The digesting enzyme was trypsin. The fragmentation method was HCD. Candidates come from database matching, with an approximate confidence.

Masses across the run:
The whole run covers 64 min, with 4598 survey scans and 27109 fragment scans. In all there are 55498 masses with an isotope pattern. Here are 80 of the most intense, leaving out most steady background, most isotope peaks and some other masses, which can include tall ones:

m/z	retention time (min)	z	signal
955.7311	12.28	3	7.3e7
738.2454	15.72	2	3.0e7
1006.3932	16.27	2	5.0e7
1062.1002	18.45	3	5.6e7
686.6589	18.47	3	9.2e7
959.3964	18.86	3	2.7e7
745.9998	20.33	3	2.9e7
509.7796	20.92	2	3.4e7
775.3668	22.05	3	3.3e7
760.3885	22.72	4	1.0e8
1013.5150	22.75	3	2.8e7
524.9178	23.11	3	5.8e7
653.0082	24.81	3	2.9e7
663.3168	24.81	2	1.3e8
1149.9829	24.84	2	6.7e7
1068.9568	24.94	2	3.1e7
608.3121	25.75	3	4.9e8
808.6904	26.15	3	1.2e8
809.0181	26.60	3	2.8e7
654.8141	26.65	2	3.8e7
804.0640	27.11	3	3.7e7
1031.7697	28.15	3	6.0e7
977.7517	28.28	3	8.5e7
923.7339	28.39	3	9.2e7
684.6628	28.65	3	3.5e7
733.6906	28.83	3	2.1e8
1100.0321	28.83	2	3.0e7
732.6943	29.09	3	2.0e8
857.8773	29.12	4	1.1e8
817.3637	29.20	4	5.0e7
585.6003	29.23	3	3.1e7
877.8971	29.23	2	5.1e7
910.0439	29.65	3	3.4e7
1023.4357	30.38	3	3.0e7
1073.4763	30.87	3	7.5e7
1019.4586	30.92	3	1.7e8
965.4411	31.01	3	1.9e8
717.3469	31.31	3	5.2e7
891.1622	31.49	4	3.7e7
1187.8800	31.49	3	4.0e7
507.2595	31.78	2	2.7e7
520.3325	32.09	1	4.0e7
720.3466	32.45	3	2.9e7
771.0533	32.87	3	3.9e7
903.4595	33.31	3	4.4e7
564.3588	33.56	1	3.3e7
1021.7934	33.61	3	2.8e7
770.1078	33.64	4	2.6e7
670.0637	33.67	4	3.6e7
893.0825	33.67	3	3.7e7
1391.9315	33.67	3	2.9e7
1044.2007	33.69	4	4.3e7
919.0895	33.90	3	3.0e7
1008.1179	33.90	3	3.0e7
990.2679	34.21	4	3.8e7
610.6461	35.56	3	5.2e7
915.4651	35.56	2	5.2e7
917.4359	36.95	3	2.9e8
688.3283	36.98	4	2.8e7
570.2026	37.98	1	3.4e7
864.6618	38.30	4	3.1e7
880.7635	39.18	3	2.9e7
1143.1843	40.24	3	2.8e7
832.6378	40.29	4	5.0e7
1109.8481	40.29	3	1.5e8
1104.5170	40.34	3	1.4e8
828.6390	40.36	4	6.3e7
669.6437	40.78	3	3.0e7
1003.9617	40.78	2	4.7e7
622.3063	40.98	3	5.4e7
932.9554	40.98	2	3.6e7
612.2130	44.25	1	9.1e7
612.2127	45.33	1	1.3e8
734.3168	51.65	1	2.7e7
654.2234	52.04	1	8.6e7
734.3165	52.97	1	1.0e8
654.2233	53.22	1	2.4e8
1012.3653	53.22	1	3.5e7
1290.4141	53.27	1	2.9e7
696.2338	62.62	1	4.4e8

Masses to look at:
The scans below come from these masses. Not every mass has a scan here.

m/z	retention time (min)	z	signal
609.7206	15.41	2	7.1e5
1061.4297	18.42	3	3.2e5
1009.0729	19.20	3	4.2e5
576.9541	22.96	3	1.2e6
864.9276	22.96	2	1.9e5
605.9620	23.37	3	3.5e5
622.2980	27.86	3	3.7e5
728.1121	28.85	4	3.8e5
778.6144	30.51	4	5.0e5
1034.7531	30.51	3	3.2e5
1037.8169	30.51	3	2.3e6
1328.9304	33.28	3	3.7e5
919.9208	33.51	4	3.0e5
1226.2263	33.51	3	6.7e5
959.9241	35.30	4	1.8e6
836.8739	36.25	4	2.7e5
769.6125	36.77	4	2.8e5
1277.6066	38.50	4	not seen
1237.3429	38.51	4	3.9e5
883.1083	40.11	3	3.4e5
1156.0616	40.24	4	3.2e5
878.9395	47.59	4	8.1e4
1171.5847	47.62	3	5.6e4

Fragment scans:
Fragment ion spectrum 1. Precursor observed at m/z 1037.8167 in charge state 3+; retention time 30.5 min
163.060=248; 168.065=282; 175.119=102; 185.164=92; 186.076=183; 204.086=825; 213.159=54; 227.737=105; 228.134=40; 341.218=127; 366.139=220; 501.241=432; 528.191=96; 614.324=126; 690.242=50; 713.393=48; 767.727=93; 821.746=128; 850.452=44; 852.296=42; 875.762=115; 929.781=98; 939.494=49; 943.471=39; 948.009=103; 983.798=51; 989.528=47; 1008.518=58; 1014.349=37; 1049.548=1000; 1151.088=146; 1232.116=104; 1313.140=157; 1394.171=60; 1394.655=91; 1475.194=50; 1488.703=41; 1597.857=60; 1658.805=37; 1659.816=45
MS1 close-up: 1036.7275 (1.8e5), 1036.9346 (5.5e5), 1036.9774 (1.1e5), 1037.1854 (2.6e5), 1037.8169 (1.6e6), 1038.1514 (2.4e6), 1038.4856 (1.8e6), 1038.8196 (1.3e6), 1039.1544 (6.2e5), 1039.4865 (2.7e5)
Matched peaks: 168.07 oxonium HexNAc-2H2O, 175.12 y1, 185.16 a2, 186.08 oxonium HexNAc-H2O, 204.09 oxonium HexNAc, 213.16 b2, 228.13 internal VQ, 341.22 b3, 366.14 oxonium HexHexNAc, 501.24 y4, 528.19 oxonium Hex2HexNAc, 614.32 y5, 713.39 y6, 767.73 Y2 3+, 821.75 Y3 3+, 850.45 y7, 875.76 Y4 3+, 929.78 Y5 3+, 948.01 Y0 2+, 1008.52 y9, 1049.55 Y1 2+, 1151.09 Y2 2+, 1232.12 Y3 2+, 1313.14 Y4 2+, 1394.17 Y5 2+
Best candidate: LVQVGIYN[+1216.4229]GTHVIPNDR
Estimated confidence: fairly confident
Other possibilities: n/a

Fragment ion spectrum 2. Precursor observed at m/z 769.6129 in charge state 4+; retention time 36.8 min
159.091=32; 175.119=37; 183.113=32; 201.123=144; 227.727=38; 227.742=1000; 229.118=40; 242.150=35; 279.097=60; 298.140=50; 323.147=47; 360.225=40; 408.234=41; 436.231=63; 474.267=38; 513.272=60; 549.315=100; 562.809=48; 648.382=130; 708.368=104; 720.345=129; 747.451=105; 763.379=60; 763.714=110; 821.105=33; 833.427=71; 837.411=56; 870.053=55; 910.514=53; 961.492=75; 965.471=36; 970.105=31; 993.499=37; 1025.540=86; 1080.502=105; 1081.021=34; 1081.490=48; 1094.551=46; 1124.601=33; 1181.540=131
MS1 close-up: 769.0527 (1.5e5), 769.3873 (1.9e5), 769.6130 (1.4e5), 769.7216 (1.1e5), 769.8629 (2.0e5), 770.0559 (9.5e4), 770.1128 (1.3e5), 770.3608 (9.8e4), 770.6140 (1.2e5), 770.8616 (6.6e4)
Matched peaks: 175.12 y1, 201.12 a2, 229.12 b2, 298.14 b3-H2O, 720.35 y6, 833.43 y7, 961.49 y8, 1080.50 y19 2+
Best candidate: DLSLSEGDVHTLGC[+57.0215]GTAQC[+57.0215]LQITC[+57.0215]QVGR
Estimated confidence: tentative
Other possibilities: n/a

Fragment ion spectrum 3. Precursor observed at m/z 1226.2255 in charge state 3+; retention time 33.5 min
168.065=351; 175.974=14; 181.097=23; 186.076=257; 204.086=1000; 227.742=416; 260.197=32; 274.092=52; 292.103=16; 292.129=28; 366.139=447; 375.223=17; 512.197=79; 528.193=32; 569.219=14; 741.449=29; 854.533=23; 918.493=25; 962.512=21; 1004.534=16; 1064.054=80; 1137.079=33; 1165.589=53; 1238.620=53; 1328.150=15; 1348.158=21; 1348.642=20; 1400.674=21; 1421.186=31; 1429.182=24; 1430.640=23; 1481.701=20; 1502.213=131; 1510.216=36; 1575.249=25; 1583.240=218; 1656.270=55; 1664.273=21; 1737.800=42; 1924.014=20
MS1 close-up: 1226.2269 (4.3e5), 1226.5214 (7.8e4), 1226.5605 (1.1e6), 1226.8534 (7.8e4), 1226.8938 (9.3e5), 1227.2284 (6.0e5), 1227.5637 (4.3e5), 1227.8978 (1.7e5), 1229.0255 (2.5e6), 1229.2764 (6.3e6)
Matched peaks: 168.07 oxonium HexNAc-2H2O, 186.08 oxonium HexNAc-H2O, 204.09 oxonium HexNAc, 260.20 y2, 292.13 b2, 366.14 oxonium HexHexNAc, 375.22 y3, 512.20 oxonium HexHexNAcFuc, 528.19 oxonium Hex2HexNAc, 741.45 y7, 854.53 y8, 962.51 Y0 2+, 1064.05 Y1 2+, 1137.08 Y1+Fuc 2+, 1165.59 Y2 2+, 1238.62 Y2+Fuc 2+, 1924.01 Y0
Best candidate: YQPINSTHELGPLVDLK, glycosylated (about 1753 Da of glycan, composition uncertain)
Estimated confidence: fairly confident
Other possibilities: n/a

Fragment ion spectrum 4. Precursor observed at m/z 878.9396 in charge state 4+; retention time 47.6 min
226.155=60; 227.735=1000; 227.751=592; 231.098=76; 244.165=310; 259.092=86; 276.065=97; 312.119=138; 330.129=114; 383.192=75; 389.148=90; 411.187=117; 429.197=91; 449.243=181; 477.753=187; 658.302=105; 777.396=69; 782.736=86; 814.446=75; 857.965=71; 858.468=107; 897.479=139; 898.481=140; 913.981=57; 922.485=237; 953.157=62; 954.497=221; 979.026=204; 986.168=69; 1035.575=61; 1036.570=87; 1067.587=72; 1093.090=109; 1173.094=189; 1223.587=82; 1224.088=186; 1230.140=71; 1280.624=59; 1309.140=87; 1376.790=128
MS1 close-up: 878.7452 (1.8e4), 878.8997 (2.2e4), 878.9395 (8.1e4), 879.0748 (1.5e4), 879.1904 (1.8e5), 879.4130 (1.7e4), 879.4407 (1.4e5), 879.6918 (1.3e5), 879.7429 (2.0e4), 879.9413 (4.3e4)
Matched peaks: 226.16 y2-H2O, 231.10 a2, 244.17 y2, 259.09 b2, 276.07 internal C[+57.0215]D, 312.12 b3-H2O, 330.13 b3, 389.15 internal LC[+57.0215]D, 411.19 b4-H2O, 429.20 b4, 449.24 y8 2+, 477.75 y9 2+, 658.30 b6, 814.45 y15 2+, 857.97 y16 2+, 858.47 y16 2+ M+1, 897.48 y8, 898.48 y8 M+1, 913.98 y17-NH3 2+, 922.49 y17 2+, 954.50 y9, 979.03 y18 2+, 986.17 y26 3+, 1035.58 y19 2+, 1067.59 y10, 1093.09 y20 2+, 1173.09 y21 2+, 1223.59 b21 2+, 1224.09 b21 2+ M+1, 1376.79 y13
Best candidate: EEAVQTFSYLC[+57.0215]DLIESNHPIVLGPNNTNLPK
Estimated confidence: confident
Other possibilities: n/a

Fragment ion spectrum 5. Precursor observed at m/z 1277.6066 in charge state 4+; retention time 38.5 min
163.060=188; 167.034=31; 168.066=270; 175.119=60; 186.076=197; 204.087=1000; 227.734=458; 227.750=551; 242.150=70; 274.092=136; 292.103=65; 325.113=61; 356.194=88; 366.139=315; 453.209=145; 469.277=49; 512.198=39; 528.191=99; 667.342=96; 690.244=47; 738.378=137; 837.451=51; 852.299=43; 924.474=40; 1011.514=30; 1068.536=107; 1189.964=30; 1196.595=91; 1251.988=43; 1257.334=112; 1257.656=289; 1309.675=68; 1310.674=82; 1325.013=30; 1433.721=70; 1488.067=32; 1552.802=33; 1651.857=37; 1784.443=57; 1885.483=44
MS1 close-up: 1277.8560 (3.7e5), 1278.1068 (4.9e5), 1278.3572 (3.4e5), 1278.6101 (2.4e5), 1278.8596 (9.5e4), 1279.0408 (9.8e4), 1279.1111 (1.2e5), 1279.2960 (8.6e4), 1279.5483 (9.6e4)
Matched peaks: 168.07 oxonium HexNAc-2H2O, 175.12 y1, 186.08 oxonium HexNAc-H2O, 204.09 oxonium HexNAc, 242.15 b2, 356.19 b3, 366.14 oxonium HexHexNAc, 453.21 y3, 469.28 b4, 528.19 oxonium Hex2HexNAc, 667.34 y5, 738.38 y6, 837.45 y7, 924.47 y8, 1011.51 y9, 1068.54 y10, 1196.60 y11, 1257.33 Y1 3+, 1309.68 y12, 1310.67 y12 M+1, 1325.01 Y2 3+, 1552.80 y15, 1885.48 Y1 2+
Best candidate: IQNILSEKPSVTTVYINNGSVLQGSSVATIYDR carrying about 1541 Da of N-glycan of unsettled composition
Estimated confidence: fairly confident
Other possibilities: n/a

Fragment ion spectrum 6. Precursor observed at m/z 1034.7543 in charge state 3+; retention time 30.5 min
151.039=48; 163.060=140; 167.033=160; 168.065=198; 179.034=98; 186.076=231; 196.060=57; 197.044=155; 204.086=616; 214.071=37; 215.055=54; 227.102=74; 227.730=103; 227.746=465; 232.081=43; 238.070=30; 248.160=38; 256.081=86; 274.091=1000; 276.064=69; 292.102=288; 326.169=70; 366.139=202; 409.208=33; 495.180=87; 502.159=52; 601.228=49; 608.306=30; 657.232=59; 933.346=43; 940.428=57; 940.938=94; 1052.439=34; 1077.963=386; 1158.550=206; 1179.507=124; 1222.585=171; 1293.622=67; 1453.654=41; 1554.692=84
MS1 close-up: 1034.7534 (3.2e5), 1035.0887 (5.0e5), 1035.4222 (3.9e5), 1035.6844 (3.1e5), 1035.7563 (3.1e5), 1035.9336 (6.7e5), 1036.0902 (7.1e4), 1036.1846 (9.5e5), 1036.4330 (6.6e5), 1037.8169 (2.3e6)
Matched peaks: 168.07 oxonium HexNAc-2H2O, 186.08 oxonium HexNAc-H2O, 204.09 oxonium HexNAc, 227.10 internal PE, 248.16 y2, 274.09 oxonium NeuAc-H2O, 276.06 b2, 292.10 oxonium NeuAc, 326.17 internal PEV, 366.14 oxonium HexHexNAc, 502.16 b4, 601.23 b5, 608.31 y5, 657.23 oxonium HexHexNAcNeuAc, 933.35 b8, 940.43 y16 2+, 940.94 y16 2+ M+1, 1077.96 Y0 2+, 1179.51 Y1 2+, 1222.59 y10, 1293.62 y11, 1453.65 y12, 1554.69 y13
Best candidate: DC[+57.0215]PEVTC[+57.0215]APNQFQC[+57.0215]SITK plus O-linked sugar of composition HexNAc1Hex1NeuAc2 (+947.323 Da), site not determined
Estimated confidence: fairly confident
Other possibilities: n/a

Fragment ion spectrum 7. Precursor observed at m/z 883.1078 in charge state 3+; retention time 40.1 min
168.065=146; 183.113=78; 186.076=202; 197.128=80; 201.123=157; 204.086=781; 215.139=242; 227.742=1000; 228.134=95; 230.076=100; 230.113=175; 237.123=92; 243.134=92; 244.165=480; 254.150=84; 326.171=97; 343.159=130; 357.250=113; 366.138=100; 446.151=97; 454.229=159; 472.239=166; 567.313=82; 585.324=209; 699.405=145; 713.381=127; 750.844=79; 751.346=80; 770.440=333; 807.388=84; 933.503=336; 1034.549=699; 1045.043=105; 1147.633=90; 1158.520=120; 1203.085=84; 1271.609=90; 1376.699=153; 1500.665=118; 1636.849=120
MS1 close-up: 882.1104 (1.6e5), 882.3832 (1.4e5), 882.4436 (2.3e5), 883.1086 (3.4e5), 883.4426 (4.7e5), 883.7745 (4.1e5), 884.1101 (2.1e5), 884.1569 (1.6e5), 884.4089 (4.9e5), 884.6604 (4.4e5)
Matched peaks: 215.14 a2, 228.13 internal IN, 230.08 internal ND, 230.11 internal TQ, 243.13 b2, 244.17 y2, 326.17 b3-H2O, 343.16 internal NDI, 357.25 y3, 446.15 internal DTND, 454.23 b4-H2O, 472.24 b4, 567.31 b5-H2O, 585.32 b5, 699.41 y6, 713.38 b6, 770.44 y7, 933.50 y8, 1034.55 y9, 1147.63 y10, 1158.52 b10, 1203.09 y21 2+, 1271.61 b11, 1376.70 y12, 1500.67 b13
Best candidate: EITQIQDTNDINDITYADLNLPK
Estimated confidence: confident
Other possibilities: n/a

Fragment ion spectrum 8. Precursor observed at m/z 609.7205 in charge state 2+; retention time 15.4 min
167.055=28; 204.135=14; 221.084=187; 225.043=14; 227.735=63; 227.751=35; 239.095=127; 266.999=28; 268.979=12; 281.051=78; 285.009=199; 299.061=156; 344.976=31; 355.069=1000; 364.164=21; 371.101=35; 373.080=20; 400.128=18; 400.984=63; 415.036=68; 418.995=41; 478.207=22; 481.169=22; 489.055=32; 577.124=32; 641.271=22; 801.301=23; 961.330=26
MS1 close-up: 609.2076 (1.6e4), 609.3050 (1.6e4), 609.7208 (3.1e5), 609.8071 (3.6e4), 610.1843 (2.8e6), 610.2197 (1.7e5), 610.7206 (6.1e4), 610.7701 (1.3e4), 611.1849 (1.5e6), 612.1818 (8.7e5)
Matched peaks: 204.14 y2, 364.16 y3, 400.13 b3-H2O, 478.21 y4, 481.17 y7 2+, 641.27 y5, 801.30 y6, 961.33 y7
Best candidate: EQC[+57.0215]C[+57.0215]YNC[+57.0215]GK
Estimated confidence: fairly confident
Other possibilities: n/a

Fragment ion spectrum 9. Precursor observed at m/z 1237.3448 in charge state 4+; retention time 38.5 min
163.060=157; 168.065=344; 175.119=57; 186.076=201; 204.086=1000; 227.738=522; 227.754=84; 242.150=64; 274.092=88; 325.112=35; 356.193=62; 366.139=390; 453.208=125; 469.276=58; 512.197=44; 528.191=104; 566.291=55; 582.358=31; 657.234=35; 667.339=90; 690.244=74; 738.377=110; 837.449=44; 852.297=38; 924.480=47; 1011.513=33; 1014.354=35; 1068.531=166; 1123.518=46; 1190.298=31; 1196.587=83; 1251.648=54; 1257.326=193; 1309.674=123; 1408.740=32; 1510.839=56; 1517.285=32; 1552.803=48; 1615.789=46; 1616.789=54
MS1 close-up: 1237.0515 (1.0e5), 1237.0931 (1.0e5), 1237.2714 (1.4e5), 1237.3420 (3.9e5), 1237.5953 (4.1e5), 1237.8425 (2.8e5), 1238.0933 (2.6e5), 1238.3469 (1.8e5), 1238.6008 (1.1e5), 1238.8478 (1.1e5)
Matched peaks: no assignments
Best candidate: unidentified

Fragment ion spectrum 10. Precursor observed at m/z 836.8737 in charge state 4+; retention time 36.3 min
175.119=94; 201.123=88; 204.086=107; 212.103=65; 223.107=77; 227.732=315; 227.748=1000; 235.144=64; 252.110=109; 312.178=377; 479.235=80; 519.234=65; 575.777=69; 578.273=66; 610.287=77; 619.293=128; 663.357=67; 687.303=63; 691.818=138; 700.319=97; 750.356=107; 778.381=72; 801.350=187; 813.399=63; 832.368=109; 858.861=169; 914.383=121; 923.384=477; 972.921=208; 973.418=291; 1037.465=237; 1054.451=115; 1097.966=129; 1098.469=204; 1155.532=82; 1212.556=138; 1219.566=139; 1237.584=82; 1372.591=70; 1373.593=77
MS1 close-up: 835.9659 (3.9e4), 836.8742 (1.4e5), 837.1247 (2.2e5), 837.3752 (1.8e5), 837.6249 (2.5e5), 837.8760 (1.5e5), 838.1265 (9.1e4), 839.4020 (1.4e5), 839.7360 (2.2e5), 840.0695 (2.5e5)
Matched peaks: 175.12 y1, 201.12 internal LS, 212.10 internal PN, 252.11 b3, 312.18 y2, 479.24 b5, 519.23 b11 2+, 575.78 b12 2+, 578.27 y9 2+, 610.29 b13-H2O 2+, 619.29 b13 2+, 663.36 b7, 691.82 b14-H2O 2+, 700.32 y5, 750.36 b15 2+, 778.38 b8, 801.35 y14 2+, 813.40 y6, 832.37 p-H2O 4+, 858.86 y15 2+, 914.38 y16-H2O 2+, 923.38 y16 2+, 972.92 y17 2+, 973.42 y17 2+ M+1, 1037.47 b11, 1054.45 y18 2+, 1097.97 y19 2+, 1098.47 y19 2+ M+1, 1155.53 y9, 1212.56 y10, 1219.57 b13-H2O, 1237.58 b13, 1372.59 y11, 1373.59 y11 M+1
Best candidate: GGHVQLADGSDLSYVEDGTAC[+57.0215]GPNMLC[+57.0215]LDHR
Estimated confidence: confident
Other possibilities: n/a

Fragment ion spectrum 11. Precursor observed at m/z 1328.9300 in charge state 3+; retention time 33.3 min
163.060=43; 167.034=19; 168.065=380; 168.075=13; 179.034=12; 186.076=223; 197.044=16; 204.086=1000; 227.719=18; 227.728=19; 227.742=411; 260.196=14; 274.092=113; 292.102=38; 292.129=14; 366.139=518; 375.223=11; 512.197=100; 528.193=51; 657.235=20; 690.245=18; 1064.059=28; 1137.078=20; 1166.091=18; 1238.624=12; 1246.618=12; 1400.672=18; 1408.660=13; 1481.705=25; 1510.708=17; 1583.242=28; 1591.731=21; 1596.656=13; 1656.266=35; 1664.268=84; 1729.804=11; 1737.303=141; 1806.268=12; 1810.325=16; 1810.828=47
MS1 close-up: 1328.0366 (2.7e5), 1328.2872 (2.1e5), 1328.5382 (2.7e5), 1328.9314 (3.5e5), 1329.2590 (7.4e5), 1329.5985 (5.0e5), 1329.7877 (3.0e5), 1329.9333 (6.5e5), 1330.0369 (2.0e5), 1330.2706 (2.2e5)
Matched peaks: no assignments
Best candidate: no confident match

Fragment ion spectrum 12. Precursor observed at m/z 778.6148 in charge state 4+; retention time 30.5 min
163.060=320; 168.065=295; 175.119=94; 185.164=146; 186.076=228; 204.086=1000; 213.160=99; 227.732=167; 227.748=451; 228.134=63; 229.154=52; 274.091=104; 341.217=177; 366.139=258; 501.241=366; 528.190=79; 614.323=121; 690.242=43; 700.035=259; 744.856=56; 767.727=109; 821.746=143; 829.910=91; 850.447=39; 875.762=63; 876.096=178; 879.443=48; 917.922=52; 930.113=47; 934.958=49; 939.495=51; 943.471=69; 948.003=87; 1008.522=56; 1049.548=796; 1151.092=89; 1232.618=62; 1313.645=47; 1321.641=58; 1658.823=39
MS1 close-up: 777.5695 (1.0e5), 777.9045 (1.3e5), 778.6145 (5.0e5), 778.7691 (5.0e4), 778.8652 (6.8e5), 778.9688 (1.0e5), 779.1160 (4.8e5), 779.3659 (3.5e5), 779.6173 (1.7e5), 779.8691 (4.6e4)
Matched peaks: 168.07 oxonium HexNAc-2H2O, 175.12 y1, 185.16 a2, 186.08 oxonium HexNAc-H2O, 204.09 oxonium HexNAc, 213.16 b2, 228.13 internal VQ, 341.22 b3, 366.14 oxonium HexHexNAc, 501.24 y4, 528.19 oxonium Hex2HexNAc, 614.32 y5, 700.04 Y1 3+, 767.73 Y2 3+, 821.75 Y3 3+, 850.45 y7, 875.76 Y4 3+, 876.10 Y4 3+ M+1, 948.00 Y0 2+, 1008.52 y9, 1049.55 Y1 2+, 1151.09 Y2 2+
Best candidate: LVQVGIYNGTHVIPNDR with an N-glycan of about 1216 Da, composition not settled
Estimated confidence: fairly confident
Other possibilities: n/a

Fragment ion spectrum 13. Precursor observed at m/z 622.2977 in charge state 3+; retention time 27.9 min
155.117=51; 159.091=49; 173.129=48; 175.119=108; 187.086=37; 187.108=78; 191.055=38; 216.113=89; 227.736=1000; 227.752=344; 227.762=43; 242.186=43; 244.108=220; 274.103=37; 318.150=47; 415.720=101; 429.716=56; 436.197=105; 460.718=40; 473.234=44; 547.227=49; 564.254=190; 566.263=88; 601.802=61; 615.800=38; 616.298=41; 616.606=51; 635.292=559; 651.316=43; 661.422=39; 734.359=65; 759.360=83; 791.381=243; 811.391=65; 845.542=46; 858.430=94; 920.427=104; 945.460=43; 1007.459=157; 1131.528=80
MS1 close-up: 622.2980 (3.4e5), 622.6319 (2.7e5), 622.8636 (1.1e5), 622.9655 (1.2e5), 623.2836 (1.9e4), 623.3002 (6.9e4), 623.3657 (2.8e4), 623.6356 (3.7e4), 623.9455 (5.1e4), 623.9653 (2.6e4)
Matched peaks: 159.09 immonium W, 175.12 y1, 187.11 internal VS, 216.11 a2, 242.19 internal LK, 244.11 b2, 274.10 internal SEG, 318.15 y5 2+, 429.72 b7 2+, 436.20 y3, 460.72 y8 2+, 473.23 b8 2+, 547.23 y4-NH3, 564.25 y4, 566.26 b10 2+, 615.80 b11 2+, 616.30 p-H2O 3+, 635.29 y5, 651.32 b12 2+, 734.36 y6, 759.36 b6, 791.38 y7, 811.39 y14 2+, 858.43 b7, 920.43 y8, 945.46 b8, 1007.46 y9, 1131.53 b10
Best candidate: GWLKC[+57.0215]NVSEGVAQC[+57.0215]TR
Estimated confidence: confident
Other possibilities: n/a

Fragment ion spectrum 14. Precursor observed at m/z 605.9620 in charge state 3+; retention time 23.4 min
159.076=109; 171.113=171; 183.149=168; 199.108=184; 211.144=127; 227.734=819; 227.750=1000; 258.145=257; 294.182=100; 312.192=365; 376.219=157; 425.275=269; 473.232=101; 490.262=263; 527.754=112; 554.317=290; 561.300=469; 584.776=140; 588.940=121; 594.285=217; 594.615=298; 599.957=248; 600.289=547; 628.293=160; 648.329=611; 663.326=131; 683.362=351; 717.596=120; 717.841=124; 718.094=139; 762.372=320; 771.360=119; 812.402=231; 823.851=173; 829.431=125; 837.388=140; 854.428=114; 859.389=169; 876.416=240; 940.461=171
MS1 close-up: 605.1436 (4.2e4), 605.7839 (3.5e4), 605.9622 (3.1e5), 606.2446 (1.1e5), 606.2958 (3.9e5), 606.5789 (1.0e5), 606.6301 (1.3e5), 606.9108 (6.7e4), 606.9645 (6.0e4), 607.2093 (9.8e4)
Matched peaks: 159.08 internal SA, 171.11 a2, 183.15 internal PI-CO, 199.11 b2, 211.14 internal PI, 258.15 y2-NH3, 294.18 b3-H2O, 312.19 b3, 376.22 y3, 425.28 b4, 473.23 y4-NH3, 490.26 y4, 554.32 b5, 561.30 y5, 599.96 p-H2O 3+, 600.29 p-NH3 3+, 648.33 y6, 683.36 b6, 762.37 y7, 812.40 b7, 859.39 y8-NH3, 876.42 y8, 940.46 b8
Best candidate: TPIIEEEQNNSANTQK
Estimated confidence: fairly confident
Other possibilities: PTIIEEEQNNSANTQK [doubtful]

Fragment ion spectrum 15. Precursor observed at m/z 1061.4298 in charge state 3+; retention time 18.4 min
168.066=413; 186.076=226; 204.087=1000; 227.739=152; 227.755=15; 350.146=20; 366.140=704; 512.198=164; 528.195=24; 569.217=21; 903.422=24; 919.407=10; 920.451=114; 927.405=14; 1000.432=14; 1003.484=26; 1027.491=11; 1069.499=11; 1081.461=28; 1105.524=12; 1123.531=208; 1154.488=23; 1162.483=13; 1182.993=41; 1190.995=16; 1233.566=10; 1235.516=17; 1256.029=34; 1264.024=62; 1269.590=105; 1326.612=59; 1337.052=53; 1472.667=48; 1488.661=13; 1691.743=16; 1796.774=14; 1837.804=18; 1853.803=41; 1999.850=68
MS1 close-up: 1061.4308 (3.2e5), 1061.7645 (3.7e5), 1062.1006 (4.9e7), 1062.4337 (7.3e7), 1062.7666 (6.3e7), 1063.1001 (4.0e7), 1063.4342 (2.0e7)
Matched peaks: no assignments
Best candidate: none found

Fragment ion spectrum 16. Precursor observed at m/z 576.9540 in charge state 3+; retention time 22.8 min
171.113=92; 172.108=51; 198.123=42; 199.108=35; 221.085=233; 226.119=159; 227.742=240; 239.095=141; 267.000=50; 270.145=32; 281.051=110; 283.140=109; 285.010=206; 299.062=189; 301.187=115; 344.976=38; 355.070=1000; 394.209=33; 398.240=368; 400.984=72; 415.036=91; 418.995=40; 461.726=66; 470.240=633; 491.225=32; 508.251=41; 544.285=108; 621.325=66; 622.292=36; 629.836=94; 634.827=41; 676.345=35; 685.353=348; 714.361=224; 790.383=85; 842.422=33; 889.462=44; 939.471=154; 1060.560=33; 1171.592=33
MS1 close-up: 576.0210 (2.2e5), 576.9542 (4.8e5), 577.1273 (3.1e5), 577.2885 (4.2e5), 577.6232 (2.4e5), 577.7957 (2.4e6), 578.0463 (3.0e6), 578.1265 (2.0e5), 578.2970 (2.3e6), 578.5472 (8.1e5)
Matched peaks: 283.14 internal PQG, 301.19 y3, 394.21 b4, 398.24 y4, 461.73 y9-NH3 2+, 470.24 y9 2+, 491.23 b6-NH3, 508.25 b6, 714.36 y7, 790.38 b9, 842.42 y8, 939.47 y9
Best candidate: PAPQGGPGQPQGMQPPGK
Estimated confidence: fairly confident
Other possibilities: n/a

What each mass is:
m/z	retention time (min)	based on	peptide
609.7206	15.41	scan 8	EQC[+57.0215]C[+57.0215]YNC[+57.0215]GK
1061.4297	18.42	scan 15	unknown
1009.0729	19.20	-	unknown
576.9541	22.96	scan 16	PAPQGGPGQPQGMQPPGK
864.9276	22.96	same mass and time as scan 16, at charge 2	PAPQGGPGQPQGMQPPGK
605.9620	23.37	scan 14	TPIIEEEQNNSANTQK
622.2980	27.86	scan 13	GWLKC[+57.0215]NVSEGVAQC[+57.0215]TR
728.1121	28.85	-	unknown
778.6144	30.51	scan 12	LVQVGIYNGTHVIPNDR, glycosylated (about 1216 Da of glycan, composition uncertain)
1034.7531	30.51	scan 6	DC[+57.0215]PEVTC[+57.0215]APNQFQC[+57.0215]SITK plus O-linked sugar of composition HexNAc1Hex1NeuAc2 (+947.323 Da), site not determined
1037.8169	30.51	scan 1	LVQVGIYN[+1216.4229]GTHVIPNDR
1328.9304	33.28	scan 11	unknown
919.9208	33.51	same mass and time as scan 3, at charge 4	YQPINSTHELGPLVDLK, glycosylated (about 1753 Da of glycan, composition uncertain)
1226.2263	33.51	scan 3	YQPINSTHELGPLVDLK with an N-glycan of about 1753 Da, composition not settled
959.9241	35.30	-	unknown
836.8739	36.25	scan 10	GGHVQLADGSDLSYVEDGTAC[+57.0215]GPNMLC[+57.0215]LDHR
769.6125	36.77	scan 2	DLSLSEGDVHTLGC[+57.0215]GTAQC[+57.0215]LQITC[+57.0215]QVGR (uncertain)
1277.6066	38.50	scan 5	IQNILSEKPSVTTVYINNGSVLQGSSVATIYDR, glycosylated (about 1541 Da of glycan, composition uncertain)
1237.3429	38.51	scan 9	unknown
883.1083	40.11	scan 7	EITQIQDTNDINDITYADLNLPK
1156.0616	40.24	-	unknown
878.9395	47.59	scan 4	EEAVQTFSYLC[+57.0215]DLIESNHPIVLGPNNTNLPK
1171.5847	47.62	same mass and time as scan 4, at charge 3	EEAVQTFSYLC[+57.0215]DLIESNHPIVLGPNNTNLPK